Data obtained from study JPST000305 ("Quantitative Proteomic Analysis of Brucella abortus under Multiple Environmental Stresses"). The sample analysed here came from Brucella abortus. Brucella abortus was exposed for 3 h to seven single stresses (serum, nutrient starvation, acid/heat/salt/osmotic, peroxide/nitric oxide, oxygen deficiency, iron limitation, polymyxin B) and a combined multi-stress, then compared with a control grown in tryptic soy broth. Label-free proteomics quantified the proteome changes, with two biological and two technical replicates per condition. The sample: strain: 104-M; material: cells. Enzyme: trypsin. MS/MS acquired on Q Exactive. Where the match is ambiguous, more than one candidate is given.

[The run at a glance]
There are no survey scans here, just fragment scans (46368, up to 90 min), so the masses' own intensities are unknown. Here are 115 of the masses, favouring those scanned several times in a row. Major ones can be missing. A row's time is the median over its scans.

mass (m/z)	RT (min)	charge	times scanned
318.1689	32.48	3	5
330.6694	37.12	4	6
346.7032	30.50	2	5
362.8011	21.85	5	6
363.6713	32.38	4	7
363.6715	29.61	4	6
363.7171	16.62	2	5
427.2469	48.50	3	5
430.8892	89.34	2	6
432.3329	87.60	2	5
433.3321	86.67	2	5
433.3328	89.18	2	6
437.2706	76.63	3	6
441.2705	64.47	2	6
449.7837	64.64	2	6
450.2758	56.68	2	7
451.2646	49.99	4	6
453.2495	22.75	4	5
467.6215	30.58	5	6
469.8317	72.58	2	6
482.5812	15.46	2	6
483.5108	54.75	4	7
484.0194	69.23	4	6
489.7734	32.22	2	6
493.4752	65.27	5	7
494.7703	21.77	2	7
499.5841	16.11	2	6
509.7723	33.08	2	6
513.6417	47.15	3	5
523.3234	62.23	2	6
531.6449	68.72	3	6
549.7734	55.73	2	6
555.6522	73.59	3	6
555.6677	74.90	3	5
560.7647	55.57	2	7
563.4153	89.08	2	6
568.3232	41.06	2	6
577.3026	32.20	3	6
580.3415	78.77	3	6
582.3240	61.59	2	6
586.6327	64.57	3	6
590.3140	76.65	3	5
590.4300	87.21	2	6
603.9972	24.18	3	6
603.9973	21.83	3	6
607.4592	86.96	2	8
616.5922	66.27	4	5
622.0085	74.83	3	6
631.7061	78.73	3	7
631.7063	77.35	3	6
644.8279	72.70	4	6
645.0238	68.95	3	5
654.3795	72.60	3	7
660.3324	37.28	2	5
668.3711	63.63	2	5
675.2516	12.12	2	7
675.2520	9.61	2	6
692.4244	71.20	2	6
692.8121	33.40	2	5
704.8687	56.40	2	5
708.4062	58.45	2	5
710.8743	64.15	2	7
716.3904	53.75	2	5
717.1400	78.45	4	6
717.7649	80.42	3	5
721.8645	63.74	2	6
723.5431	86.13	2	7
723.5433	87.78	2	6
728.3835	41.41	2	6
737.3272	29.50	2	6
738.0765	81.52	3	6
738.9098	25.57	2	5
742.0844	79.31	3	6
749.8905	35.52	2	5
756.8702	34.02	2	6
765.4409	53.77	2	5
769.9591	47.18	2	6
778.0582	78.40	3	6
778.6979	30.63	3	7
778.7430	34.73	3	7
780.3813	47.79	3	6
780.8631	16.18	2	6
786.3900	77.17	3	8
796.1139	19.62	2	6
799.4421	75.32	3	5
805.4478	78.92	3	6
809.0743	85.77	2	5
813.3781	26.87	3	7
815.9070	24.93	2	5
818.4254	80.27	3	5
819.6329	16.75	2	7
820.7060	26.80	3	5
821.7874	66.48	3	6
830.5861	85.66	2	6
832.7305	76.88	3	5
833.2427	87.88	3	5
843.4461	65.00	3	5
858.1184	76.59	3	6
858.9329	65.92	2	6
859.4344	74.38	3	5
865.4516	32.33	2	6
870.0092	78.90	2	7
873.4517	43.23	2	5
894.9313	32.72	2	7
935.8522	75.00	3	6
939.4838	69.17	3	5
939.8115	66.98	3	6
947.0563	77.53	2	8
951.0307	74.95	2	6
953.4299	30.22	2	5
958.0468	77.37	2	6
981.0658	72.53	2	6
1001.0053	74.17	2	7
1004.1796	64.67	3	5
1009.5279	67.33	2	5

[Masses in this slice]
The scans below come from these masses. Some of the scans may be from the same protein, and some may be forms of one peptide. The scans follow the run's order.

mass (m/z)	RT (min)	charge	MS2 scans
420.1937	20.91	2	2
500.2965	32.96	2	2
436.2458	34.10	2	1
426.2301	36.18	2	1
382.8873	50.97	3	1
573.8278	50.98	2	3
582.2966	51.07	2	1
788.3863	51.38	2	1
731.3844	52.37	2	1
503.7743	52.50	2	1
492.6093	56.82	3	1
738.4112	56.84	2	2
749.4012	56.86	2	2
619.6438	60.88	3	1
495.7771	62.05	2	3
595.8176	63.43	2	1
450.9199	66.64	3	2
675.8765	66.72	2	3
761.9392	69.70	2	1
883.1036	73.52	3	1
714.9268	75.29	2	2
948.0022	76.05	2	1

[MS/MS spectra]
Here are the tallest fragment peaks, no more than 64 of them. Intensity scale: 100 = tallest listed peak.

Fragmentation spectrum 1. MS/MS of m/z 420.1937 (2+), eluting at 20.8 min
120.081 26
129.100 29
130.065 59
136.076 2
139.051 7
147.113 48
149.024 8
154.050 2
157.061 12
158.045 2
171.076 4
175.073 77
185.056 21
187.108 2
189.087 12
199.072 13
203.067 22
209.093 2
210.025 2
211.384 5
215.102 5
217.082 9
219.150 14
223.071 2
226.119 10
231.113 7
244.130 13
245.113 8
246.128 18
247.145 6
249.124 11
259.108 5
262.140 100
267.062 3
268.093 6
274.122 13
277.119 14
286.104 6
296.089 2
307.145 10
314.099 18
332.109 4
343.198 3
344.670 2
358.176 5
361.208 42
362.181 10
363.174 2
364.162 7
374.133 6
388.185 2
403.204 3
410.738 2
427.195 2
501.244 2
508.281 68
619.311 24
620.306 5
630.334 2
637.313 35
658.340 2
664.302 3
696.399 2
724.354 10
Annotation: 120.081 F immonium; 147.113 y1; 175.073 a2; 185.056 b2-H2O; 187.108 VD-CO internal; 189.087 SE-CO internal; 199.072 SE-H2O internal; 203.067 b2; 215.102 VD internal; 217.082 SE internal; 219.150 FV-CO internal; 244.130 y2-H2O; 245.113 y2-NH3; 246.128 y4-NH3++; 247.145 FV internal; 249.124 EF-CO internal; 259.108 EF-H2O internal; 262.140 y2; 277.119 EF internal; 314.099 b3-H2O; 332.109 b3; 343.198 y3-H2O; 361.208 y3; 508.281 y4; 619.311 y5-H2O; 637.313 y5; 724.354 y6
Leading candidate: DSEFVDK
Reliability: 99%
Source protein: Small ribosomal subunit protein uS5 (rpsE, Q57CS5)

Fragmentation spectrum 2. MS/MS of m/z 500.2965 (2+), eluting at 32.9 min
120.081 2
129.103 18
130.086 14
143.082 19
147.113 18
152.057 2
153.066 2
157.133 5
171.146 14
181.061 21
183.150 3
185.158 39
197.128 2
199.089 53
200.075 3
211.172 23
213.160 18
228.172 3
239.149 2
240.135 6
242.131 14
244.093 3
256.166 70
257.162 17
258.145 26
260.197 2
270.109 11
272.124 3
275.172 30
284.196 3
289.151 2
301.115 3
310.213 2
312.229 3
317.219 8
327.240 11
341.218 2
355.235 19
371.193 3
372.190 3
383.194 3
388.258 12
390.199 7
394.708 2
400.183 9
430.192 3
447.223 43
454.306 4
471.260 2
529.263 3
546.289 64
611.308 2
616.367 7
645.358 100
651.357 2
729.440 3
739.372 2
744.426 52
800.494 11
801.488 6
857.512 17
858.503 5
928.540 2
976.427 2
Annotation: 129.103 y1-H2O; 130.086 y1-NH3; 143.082 b2; 147.113 y1; 213.160 LV internal; 228.172 a3; 244.093 DQ internal; 256.166 b3; 257.162 y2-H2O; 258.145 y2-NH3; 272.124 VGD internal; 275.172 y2; 284.196 ALV internal; 301.115 GDQ internal; 312.229 LVV internal; 327.240 a4; 355.235 b4; 371.193 VVGD internal; 372.190 y3-H2O; 390.199 y3; 400.183 VGDQ internal; 430.192 y4-NH3; 447.223 y4; 454.306 b5; 529.263 y5-NH3; 546.289 y5; 645.358 y6; 744.426 y7; 857.512 y8; 928.540 y9
Leading candidate: AALVVVGDQK
Reliability: 99%
Source protein: Small ribosomal subunit protein uS5 (rpsE, Q57CS5)

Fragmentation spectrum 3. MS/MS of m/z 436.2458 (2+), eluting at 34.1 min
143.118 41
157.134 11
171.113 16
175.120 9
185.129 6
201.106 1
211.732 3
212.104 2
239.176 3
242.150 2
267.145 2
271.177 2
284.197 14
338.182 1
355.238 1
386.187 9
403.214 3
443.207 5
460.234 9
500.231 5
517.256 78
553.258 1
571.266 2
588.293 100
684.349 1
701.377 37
Annotation: 143.118 a2; 157.134 IA-CO internal; 171.113 b2; 175.120 y1; 185.129 IA internal; 212.104 GGP internal; 242.150 IAG internal; 284.197 b3; 355.238 b4; 386.187 y3-NH3; 403.214 y3; 443.207 y4-NH3; 460.234 y4; 500.231 y5-NH3; 517.256 y5; 571.266 y6-NH3; 588.293 y6; 684.349 y7-NH3; 701.377 y7
Leading candidate: GIIAGGPMR
Reliability: 99%
Source protein: Small ribosomal subunit protein uS5 (rpsE, Q57CS5)

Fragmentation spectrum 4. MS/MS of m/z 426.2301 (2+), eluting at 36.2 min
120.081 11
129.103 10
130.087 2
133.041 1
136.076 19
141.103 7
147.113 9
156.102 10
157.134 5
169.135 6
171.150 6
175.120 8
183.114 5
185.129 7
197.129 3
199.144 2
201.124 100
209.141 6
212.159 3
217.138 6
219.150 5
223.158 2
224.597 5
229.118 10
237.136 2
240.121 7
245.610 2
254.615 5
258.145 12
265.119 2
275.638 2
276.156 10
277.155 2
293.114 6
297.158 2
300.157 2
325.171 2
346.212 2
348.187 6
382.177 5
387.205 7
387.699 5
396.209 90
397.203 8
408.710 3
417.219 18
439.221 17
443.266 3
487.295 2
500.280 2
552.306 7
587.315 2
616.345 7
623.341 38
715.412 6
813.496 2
Annotation: 129.103 y1-H2O; 130.087 y1-NH3; 136.076 Y immonium; 147.113 y1; 157.134 IA-CO internal; 185.129 IA internal; 201.124 a2; 229.118 b2; 258.145 y2-H2O; 265.119 YE-CO internal; 276.156 y2; 277.155 LY internal; 293.114 YE internal; 300.157 b3; 417.219 p-H2O++; 439.221 y3; 552.306 y4; 623.341 y5
Leading candidate: DIALYEK
Reliability: 99%
Source protein: Amidase domain-containing protein (BruAb2_0098, Q579Y5)

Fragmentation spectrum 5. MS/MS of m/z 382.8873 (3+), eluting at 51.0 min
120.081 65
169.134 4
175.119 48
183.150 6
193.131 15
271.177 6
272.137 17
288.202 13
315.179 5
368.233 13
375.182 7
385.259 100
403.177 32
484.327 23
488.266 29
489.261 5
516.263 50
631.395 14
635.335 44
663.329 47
Annotation: 120.081 F immonium; 175.119 y1; 193.131 y3++; 271.177 y2-NH3; 272.137 b2; 288.202 y2; 368.233 y3-NH3; 375.182 a3; 385.259 y3; 403.177 b3; 484.327 y4; 488.266 a4; 516.263 b4; 631.395 y5; 635.335 a5; 663.329 b5
Leading candidate: RDMIFVPLR
Reliability: 99%
Source protein: Small ribosomal subunit protein uS5 (rpsE, Q57CS5)

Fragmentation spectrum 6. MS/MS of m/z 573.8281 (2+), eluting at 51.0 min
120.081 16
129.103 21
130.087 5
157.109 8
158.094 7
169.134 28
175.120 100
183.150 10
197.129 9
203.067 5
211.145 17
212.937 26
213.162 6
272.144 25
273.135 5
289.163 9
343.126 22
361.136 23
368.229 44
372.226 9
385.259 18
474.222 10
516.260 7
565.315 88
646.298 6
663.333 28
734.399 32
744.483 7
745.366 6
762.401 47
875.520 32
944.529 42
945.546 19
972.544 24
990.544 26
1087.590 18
Same neutral mass as scan 5, in a different charge state and at about the same time. The peaks in common include scan 5's b4, b5, y1 and y3.
Annotation: 120.081 F immonium; 157.109 y1-H2O; 158.094 y1-NH3; 169.134 VP-CO internal; 175.120 y1; 183.150 PL-CO internal; 197.129 VP internal; 211.145 PL internal; 368.229 y3-NH3; 385.259 y3; 516.260 b4; 565.315 p-NH3++; 646.298 b5-NH3; 663.333 b5; 744.483 y6; 745.366 b6-NH3; 762.401 b6; 875.520 y7; 972.544 b8; 990.544 y8
Leading candidate: RDMIFVPLR
Reliability: 99%
Source protein: Small ribosomal subunit protein uS5 (rpsE, Q57CS5)

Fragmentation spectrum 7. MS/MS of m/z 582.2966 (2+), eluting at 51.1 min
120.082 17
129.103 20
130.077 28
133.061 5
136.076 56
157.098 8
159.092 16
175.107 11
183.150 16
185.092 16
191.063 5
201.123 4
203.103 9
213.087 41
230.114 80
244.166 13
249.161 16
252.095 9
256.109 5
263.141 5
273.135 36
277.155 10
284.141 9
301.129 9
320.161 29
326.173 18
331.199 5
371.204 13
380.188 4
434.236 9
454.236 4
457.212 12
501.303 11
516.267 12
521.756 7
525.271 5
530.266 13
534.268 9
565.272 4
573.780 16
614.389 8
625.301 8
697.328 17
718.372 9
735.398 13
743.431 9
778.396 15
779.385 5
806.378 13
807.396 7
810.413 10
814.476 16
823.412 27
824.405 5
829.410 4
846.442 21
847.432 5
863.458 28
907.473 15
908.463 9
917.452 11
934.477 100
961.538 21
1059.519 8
Annotation: -
Leading candidate: no reliable match
Several fragments fit a peptide of similar m/z: TTFAELGLSPK/2 at m/z 582.32, with 203.103 b2; 244.166 y2; 331.199 y3; 501.303 y5; 614.389 y6; 743.431 y7; 961.538 y9

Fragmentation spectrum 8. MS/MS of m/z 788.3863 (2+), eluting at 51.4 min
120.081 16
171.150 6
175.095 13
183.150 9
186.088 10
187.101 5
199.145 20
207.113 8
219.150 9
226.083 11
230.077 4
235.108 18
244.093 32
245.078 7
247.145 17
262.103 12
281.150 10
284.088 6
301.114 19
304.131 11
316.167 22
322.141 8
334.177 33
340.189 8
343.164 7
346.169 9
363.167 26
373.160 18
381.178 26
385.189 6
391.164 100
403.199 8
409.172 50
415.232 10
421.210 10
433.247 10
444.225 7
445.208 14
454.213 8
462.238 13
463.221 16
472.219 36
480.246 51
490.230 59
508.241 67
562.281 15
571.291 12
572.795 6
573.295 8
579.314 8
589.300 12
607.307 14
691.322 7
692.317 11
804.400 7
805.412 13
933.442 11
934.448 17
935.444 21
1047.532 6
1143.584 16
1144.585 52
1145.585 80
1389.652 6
Annotation: -
Leading candidate: none found

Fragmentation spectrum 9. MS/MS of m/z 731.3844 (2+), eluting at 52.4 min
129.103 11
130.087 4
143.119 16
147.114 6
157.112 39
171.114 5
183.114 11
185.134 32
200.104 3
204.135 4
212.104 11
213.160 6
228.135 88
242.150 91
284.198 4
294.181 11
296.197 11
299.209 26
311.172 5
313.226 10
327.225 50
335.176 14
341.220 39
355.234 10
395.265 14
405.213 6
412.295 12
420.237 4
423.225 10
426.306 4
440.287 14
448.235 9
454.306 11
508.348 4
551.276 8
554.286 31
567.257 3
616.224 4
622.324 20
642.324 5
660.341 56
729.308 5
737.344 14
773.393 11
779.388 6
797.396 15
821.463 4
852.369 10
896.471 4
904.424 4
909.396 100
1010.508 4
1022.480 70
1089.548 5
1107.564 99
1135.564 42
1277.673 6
Annotation: 129.103 a2; 130.087 y1-NH3; 147.114 y1; 228.135 b3; 284.198 AVL internal; 294.181 y2; 341.220 GAVL internal; 405.213 y3-H2O; 412.295 a5; 423.225 y3; 440.287 b5; 622.324 y5; 737.344 y6; 852.369 y7; 909.396 y8; 1022.480 y9; 1135.564 y10
Leading candidate: VGAVLLGDDAQEFK
Reliability: 99%
Source protein: Amidase domain-containing protein (BruAb2_0098, Q579Y5)
Apparently also in the isolation window: IAGLPNVHPLDMGK/2 at m/z 731.40, with 204.135 y2; 242.150 b3; 335.176 y3; 355.234 b4; 660.341 y6; 797.396 y7; 896.471 y8; 1010.508 y9; 1107.564 y10; 1277.673 y12

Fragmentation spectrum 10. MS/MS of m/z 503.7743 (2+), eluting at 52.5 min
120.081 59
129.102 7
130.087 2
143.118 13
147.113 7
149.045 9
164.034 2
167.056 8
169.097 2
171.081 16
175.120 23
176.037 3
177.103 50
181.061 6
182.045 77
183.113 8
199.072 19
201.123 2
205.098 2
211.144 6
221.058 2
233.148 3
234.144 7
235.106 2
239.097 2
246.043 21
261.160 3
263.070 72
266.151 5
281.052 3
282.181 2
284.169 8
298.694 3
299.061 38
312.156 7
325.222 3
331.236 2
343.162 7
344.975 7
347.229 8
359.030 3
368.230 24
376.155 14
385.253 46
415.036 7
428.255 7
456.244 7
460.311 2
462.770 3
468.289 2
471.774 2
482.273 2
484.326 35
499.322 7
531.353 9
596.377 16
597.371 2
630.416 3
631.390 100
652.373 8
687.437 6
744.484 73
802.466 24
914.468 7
Against scan 5, this peptide measures about 140.11 Da lighter. Shared peaks include that scan's y1, y3, y4 and y5. Shifted by that mass: that scan's b3 to 263.070 (b2 here), b4 to 376.155 (b3 here).
Annotation: 120.081 F immonium; 175.120 y1; 199.072 b2-CH4SO; 211.144 PL internal; 261.160 IF internal; 263.070 b2; 312.156 b3-CH4SO; 368.230 y3-NH3; 376.155 b3; 385.253 y3; 471.774 p-CH4SO++; 484.326 y4; 631.390 y5; 744.484 y6
Leading candidate: DM[Oxidation]IFVPLR
Reliability: 99%
Source protein: Small ribosomal subunit protein uS5 (rpsE, Q57CS5)

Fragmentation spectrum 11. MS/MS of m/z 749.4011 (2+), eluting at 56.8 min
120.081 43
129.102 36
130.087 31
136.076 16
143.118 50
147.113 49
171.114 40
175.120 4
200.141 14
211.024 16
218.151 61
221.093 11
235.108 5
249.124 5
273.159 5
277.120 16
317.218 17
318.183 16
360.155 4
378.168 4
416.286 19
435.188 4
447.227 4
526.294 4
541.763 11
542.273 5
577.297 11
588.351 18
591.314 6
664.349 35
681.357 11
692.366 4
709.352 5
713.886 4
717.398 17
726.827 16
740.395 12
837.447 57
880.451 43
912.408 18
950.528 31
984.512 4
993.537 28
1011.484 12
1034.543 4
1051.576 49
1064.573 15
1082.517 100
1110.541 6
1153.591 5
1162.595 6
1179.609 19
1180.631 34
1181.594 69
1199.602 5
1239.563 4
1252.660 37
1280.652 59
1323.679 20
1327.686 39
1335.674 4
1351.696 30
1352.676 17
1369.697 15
Annotation: 120.081 F immonium; 129.102 y1-H2O; 130.087 y1-NH3; 143.118 a2; 147.113 y1; 171.114 b2; 200.141 y2-H2O; 218.151 y2; 249.124 FE-CO internal; 277.120 FE internal; 317.218 y3; 318.183 b3; 360.155 FET-H2O internal; 378.168 FET internal; 416.286 y4; 447.227 b4; 526.294 y10++; 664.349 y12++; 681.357 y6; 713.886 y13++; 740.395 p-H2O++; 837.447 y8; 950.528 y9; 1034.543 y10-NH3; 1051.576 y10; 1082.517 b10; 1153.591 a11; 1162.595 y11-H2O; 1180.631 y11; 1181.594 b11; 1252.660 a12; 1280.652 b12; 1327.686 y12; 1351.696 b13
Leading candidate: AVFETLGVQDVVAK, carrying a sodium ion in place of a proton (+21.982 Da) at an undetermined site
Reliability: 90%
Source protein: Small ribosomal subunit protein uS5 (rpsE, Q57CS5)

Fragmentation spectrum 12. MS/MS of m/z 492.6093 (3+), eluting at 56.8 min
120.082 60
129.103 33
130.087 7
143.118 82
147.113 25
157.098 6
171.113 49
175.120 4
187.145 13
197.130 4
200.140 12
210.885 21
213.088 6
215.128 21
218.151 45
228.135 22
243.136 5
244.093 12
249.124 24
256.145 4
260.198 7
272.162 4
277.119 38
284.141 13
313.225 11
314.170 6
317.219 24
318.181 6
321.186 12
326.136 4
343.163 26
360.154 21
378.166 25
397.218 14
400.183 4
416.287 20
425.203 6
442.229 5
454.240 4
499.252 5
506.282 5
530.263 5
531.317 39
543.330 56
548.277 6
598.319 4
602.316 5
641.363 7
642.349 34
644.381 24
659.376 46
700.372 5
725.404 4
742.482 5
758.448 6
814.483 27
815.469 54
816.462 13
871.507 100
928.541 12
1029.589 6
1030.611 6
Compared with scan 11, this peptide measures about 21.98 Da lighter. The peaks in common include that scan's b2, b3, y1, y2, y3 and y4. Moved by the same mass: that scan's y6 to 659.376, y8 to 815.469, y9 to 928.541, y10 to 1029.589.
Annotation: 120.082 F immonium; 129.103 y1-H2O; 130.087 y1-NH3; 143.118 a2; 147.113 y1; 157.098 GV internal; 171.113 b2; 200.140 y2-H2O; 218.151 y2; 244.093 QD internal; 249.124 FE-CO internal; 272.162 TLG internal; 277.119 FE internal; 314.170 DVV internal; 317.219 y3; 318.181 b3; 321.186 y6-H2O++; 343.163 VQD internal; 360.154 FET-H2O internal; 378.166 FET internal; 400.183 GVQD internal; 416.287 y4; 442.229 VQDV internal; 530.263 b5-H2O; 531.317 y5; 548.277 b5; 641.363 y6-H2O; 642.349 y6-NH3; 659.376 y6; 700.372 b7-H2O; 758.448 y7; 815.469 y8; 928.541 y9; 1029.589 y10
Leading candidate: AVFETLGVQDVVAK
Reliability: 99%
Source protein: Small ribosomal subunit protein uS5 (rpsE, Q57CS5)
Apparently also in the isolation window: IGGITPWLK/2 at m/z 492.80, with 228.135 b3; 260.198 y2; 543.330 y4; 644.381 y5; 725.404 b7; 814.483 y7; 871.507 y8

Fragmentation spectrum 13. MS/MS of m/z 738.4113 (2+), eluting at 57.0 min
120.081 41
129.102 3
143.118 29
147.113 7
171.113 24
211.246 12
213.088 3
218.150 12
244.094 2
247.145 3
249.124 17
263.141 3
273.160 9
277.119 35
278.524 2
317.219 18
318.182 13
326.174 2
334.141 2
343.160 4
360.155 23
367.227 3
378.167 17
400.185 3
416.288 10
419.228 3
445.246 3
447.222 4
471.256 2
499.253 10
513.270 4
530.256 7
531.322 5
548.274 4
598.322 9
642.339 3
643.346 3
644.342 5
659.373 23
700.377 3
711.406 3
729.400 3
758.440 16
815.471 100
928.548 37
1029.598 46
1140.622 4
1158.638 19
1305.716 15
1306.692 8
Same neutral mass as scan 12, in a different charge state and at about the same time. The peaks in common include that scan's y2, y3, y4, y6, y7, y8, y9 and y10.
Annotation: 120.081 F immonium; 129.102 y1-H2O; 143.118 a2; 147.113 y1; 171.113 b2; 218.150 y2; 244.094 QD internal; 247.145 VF internal; 249.124 FE-CO internal; 277.119 FE internal; 317.219 y3; 318.182 b3; 343.160 VQD internal; 360.155 FET-H2O internal; 378.167 FET internal; 400.185 GVQD internal; 416.288 y4; 419.228 a4; 447.222 b4; 548.274 b5; 643.346 b6-H2O; 659.373 y6; 729.400 p-H2O++; 758.440 y7; 815.471 y8; 928.548 y9; 1029.598 y10; 1140.622 y11-H2O; 1158.638 y11; 1305.716 y12
Leading candidate: AVFETLGVQDVVAK
Reliability: 99%
Source protein: Small ribosomal subunit protein uS5 (rpsE, Q57CS5)

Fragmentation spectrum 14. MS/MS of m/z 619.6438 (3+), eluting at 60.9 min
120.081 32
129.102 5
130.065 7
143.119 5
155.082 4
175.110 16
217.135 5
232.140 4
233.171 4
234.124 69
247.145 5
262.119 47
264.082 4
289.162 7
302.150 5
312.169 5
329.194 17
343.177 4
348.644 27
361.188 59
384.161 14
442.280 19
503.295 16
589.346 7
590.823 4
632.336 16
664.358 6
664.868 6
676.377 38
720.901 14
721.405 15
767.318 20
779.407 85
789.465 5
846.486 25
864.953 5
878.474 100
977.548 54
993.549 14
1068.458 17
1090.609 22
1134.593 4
Annotation: 120.081 F immonium; 155.082 b2; 302.150 PFG internal; 312.169 y3-NH3; 329.194 y3; 348.644 b7++; 384.161 b8++; 442.280 y4; 589.346 y5; 676.377 y6; 767.318 b8; 789.465 y7; 846.486 y8; 993.549 y9; 1068.458 b11; 1090.609 y10
Leading candidate: PGGTMHDAPFGISFIGPR
Reliability: 99%
Source protein: Amidase domain-containing protein (BruAb2_0098, Q579Y5)

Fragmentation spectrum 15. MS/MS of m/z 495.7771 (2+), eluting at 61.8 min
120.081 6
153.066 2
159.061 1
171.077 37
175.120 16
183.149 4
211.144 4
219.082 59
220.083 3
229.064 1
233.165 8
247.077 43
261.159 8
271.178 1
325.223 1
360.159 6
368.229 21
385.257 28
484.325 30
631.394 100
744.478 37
Against scan 10, this peptide measures about 15.99 Da lighter. The peaks in common include that scan's y1, y3, y4, y5 and y6. Moved by the same mass: that scan's b2 to 247.077, b3 to 360.159.
Annotation: 120.081 F immonium; 175.120 y1; 183.149 PL-CO internal; 211.144 PL internal; 219.082 a2; 220.083 a2 iso1; 229.064 b2-H2O; 233.165 IF-CO internal; 247.077 b2; 261.159 IF internal; 271.178 y2-NH3; 360.159 b3; 368.229 y3-NH3; 385.257 y3; 484.325 y4; 631.394 y5; 744.478 y6
Leading candidate: DMIFVPLR
Reliability: 99%
Source protein: Small ribosomal subunit protein uS5 (rpsE, Q57CS5)

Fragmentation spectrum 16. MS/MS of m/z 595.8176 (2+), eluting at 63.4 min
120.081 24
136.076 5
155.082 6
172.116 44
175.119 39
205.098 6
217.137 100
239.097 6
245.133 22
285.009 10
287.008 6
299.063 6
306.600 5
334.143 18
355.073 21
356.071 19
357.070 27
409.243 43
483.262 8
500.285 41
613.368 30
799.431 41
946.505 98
Annotation: 120.081 F immonium; 175.119 y1; 205.098 FG internal; 217.137 a2; 245.133 b2; 334.143 FGE internal; 483.262 y4-NH3; 500.285 y4; 613.368 y5; 799.431 y7; 946.505 y8
Leading candidate: MIFGELPLDR
Reliability: 99%
Source protein: MoaB/Mog domain-containing protein (BruAb1_0040, Q57FX4)

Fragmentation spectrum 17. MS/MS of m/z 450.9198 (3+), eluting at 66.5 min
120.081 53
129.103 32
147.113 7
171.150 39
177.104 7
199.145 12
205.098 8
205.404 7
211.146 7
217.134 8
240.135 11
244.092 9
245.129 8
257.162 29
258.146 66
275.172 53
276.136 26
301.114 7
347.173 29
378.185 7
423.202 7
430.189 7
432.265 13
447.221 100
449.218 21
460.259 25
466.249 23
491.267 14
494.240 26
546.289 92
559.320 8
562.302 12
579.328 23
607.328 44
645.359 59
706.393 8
Relative to scan 2, the neutral mass is about 351.16 Da heavier. The peaks in common include scan 2's y1, y2, y4, y5 and y6. Shifted by that mass: scan 2's b2 to 494.240 (b5 here), b3 to 607.328 (b6 here), b4 to 706.393 (b7 here).
Annotation: 120.081 F immonium; 129.103 y1-H2O; 147.113 y1; 171.150 VV-CO internal; 177.104 a2; 199.145 VV internal; 205.098 b2; 244.092 DQ internal; 257.162 y2-H2O; 258.146 y2-NH3; 275.172 y2; 276.136 GFA internal; 301.114 GDQ internal; 347.173 GFAA internal; 423.202 b4; 447.221 y4; 466.249 a5; 494.240 b5; 546.289 y5; 579.328 a6; 607.328 b6; 645.359 y6; 706.393 b7
Leading candidate: FGFAALVVVGDQK
Reliability: 99%
Source protein: Small ribosomal subunit protein uS5 (rpsE, Q57CS5)

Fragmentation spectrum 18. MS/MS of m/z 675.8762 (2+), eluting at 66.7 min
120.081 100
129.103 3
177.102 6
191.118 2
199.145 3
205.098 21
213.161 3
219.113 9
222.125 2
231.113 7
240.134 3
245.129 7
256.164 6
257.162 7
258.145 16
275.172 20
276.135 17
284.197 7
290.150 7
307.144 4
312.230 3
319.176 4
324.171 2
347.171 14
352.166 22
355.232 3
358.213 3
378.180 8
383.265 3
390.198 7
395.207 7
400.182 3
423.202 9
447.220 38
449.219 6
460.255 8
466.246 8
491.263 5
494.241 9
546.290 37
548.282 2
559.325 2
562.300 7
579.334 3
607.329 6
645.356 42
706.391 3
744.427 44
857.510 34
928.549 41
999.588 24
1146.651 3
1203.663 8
Same neutral mass as scan 17, at another charge and at about the same time. Recurring here: that scan's b4, b5, b6, b7, y2, y4, y5 and y6.
Annotation: 120.081 F immonium; 129.103 y1-H2O; 177.102 a2; 191.118 FA-CO internal; 199.145 VV internal; 205.098 b2; 213.161 LV internal; 219.113 FA internal; 256.164 AAL internal; 257.162 y2-H2O; 258.145 y2-NH3; 275.172 y2; 276.135 GFA internal; 284.197 ALV internal; 290.150 FAA internal; 312.230 LVV internal; 324.171 a3; 347.171 GFAA internal; 352.166 b3; 355.232 AALV internal; 383.265 ALVV internal; 390.198 y3; 395.207 a4; 400.182 VGDQ internal; 423.202 b4; 447.220 y4; 466.246 a5; 494.241 b5; 546.290 y5; 579.334 a6; 607.329 b6; 645.356 y6; 706.391 b7; 744.427 y7; 857.510 y8; 928.549 y9; 999.588 y10; 1146.651 y11; 1203.663 y12
Leading candidate: FGFAALVVVGDQK
Reliability: 99%
Source protein: Small ribosomal subunit protein uS5 (rpsE, Q57CS5)

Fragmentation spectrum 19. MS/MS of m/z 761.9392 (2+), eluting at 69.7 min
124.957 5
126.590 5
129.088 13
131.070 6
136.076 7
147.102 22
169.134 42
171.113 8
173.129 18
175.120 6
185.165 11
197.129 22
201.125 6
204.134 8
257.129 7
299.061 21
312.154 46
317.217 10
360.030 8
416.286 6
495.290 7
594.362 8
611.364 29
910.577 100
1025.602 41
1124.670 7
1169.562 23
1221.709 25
Annotation: 169.134 PV-CO internal; 171.113 b2; 197.129 PV internal; 204.134 y2; 312.154 PVD internal; 317.217 y3; 416.286 y4; 495.290 PGNLL internal; 594.362 PGNLLV internal; 611.364 y12++; 910.577 y9; 1025.602 y10; 1124.670 y11; 1221.709 y12
Leading candidate: IGMPVDPGNLLVLGK
Reliability: 99%
Source protein: MoaB/Mog domain-containing protein (BruAb1_0040, Q57FX4)

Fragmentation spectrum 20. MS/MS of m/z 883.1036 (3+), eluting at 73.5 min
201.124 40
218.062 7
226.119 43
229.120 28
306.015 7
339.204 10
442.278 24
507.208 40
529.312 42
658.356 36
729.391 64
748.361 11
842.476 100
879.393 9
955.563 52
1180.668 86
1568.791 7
Annotation: 201.124 a2; 218.062 GC[Carbamidomethyl] internal; 226.119 PQ internal; 229.120 b2; 339.204 PQI internal; 442.278 y4; 507.208 b4; 529.312 y5; 658.356 y6; 729.391 y7; 748.361 b7; 842.476 y8; 879.393 b8; 955.563 y9; 1180.668 y11; 1568.791 y15
Leading candidate: DIYDIAGMVTGC[Carbamidomethyl]GNPQILAESPVAR
Reliability: 99%
Source protein: Amidase domain-containing protein (BruAb2_0098, Q579Y5)

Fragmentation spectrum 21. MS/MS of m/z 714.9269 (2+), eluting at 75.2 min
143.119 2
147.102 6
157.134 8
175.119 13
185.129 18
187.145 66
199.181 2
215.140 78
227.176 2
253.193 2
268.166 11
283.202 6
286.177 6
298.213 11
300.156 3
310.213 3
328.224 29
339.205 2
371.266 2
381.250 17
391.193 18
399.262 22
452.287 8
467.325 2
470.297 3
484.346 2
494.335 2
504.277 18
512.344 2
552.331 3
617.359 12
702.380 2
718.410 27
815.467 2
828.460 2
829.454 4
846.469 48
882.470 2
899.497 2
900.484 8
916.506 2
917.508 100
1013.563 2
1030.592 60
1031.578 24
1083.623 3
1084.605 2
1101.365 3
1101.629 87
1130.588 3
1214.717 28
Annotation: 157.134 IA-CO internal; 175.119 y1; 185.129 IA internal; 187.145 a2; 199.181 LI-CO internal; 215.140 b2; 227.176 LI internal; 298.213 LIA internal; 310.213 b3-H2O; 328.224 b3; 371.266 a4; 381.250 b4-H2O; 391.193 y3; 399.262 b4; 494.335 b5-H2O; 504.277 y4; 512.344 b5; 617.359 y5; 718.410 y6; 828.460 y7-H2O; 846.469 y7; 899.497 y8-H2O; 900.484 y8-NH3; 917.508 y8; 1013.563 y9-NH3; 1030.592 y9; 1083.623 y10-H2O; 1084.605 y10-NH3; 1101.629 y10; 1214.717 y11
Leading candidate: TLIALAQTIISER
Reliability: 99%
Source protein: Amidase domain-containing protein (BruAb2_0098, Q579Y5)
Apparently also in the isolation window: GELVDTLADLIDR/2 at m/z 715.38, with 300.156 b3; 702.380 y6; 815.467 y7; 916.506 y8

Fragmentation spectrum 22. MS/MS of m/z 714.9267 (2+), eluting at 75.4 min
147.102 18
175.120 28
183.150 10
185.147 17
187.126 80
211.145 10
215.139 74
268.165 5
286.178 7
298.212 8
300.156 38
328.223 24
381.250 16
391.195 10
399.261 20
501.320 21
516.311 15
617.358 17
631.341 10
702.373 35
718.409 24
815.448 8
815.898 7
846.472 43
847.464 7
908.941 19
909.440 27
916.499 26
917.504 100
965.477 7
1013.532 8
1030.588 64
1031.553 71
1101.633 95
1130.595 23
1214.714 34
The same precursor as scan 21 and at about the same time. Recurring here: that scan's y3, y5, y6, y7, y8, y9, y10 and y11.
Annotation: 175.120 y1; 215.139 b2; 298.212 LIA internal; 328.223 b3; 381.250 b4-H2O; 391.195 y3; 399.261 b4; 617.358 y5; 718.409 y6; 846.472 y7; 917.504 y8; 1030.588 y9; 1101.633 y10; 1214.714 y11
Leading candidate: TLIALAQTIISER
Reliability: 99%
Source protein: Amidase domain-containing protein (BruAb2_0098, Q579Y5)

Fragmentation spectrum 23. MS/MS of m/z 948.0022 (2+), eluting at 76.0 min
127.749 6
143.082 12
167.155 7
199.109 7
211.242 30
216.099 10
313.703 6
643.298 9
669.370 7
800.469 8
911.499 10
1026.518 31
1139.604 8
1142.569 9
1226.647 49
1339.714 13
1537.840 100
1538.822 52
Annotation: 143.082 b2; 199.109 PT internal; 216.099 SQ internal; 669.370 b7; 911.499 y7; 1026.518 y8; 1139.604 y9; 1226.647 b12; 1339.714 y11; 1537.840 y13
Leading candidate: AASQPTLSIDELYLAFR
Reliability: 99%
Source protein: Amidase domain-containing protein (BruAb2_0098, Q579Y5)

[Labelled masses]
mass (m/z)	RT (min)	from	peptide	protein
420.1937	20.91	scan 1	DSEFVDK	rpsE
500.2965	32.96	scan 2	AALVVVGDQK	rpsE
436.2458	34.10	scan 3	GIIAGGPMR	rpsE
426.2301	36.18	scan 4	DIALYEK	Amidase domain-containing protein (Q579Y5)
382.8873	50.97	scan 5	RDMIFVPLR	rpsE
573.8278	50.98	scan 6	RDMIFVPLR	rpsE
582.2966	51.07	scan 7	no label	-
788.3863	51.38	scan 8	no label	-
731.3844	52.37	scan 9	VGAVLLGDDAQEFK	Amidase domain-containing protein (Q579Y5)
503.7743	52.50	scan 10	DM[Oxidation]IFVPLR	rpsE
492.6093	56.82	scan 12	AVFETLGVQDVVAK	rpsE
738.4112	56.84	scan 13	AVFETLGVQDVVAK	rpsE
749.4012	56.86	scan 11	AVFETLGVQDVVAK + a sodium ion in place of a proton (+21.982 Da) (site open)	rpsE
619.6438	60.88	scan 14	PGGTMHDAPFGISFIGPR	Amidase domain-containing protein (Q579Y5)
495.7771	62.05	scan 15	DMIFVPLR	rpsE
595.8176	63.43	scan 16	MIFGELPLDR	MoaB/Mog domain-containing protein (Q57FX4)
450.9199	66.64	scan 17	FGFAALVVVGDQK	rpsE
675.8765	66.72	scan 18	FGFAALVVVGDQK	rpsE
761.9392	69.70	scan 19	IGMPVDPGNLLVLGK	MoaB/Mog domain-containing protein (Q57FX4)
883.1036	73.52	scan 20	DIYDIAGMVTGC[Carbamidomethyl]GNPQILAESPVAR	Amidase domain-containing protein (Q579Y5)
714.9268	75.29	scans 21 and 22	TLIALAQTIISER	Amidase domain-containing protein (Q579Y5)
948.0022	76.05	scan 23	AASQPTLSIDELYLAFR	Amidase domain-containing protein (Q579Y5)

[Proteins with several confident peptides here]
- Scans 1, 2, 3, 5, 6, 10, 11, 12, 13, 15, 17 and 18: 7 peptides of Small ribosomal subunit protein uS5 (rpsE, Q57CS5). These scans cover residues 17-23, 40-52, 78-86 and 114-136 of its 186 residues.
- Scans 4, 9, 14, 20, 21, 22 and 23: 6 peptides of Amidase domain-containing protein (BruAb2_0098, Q579Y5). These scans cover residues 35-59, 176-196, 235-251, 366-383 and 388-400 of its 401 residues.
- Scans 16 and 19: 2 peptides of MoaB/Mog domain-containing protein (BruAb1_0040, Q57FX4). These scans cover residues 1-10 and 258-272 of its 321 residues.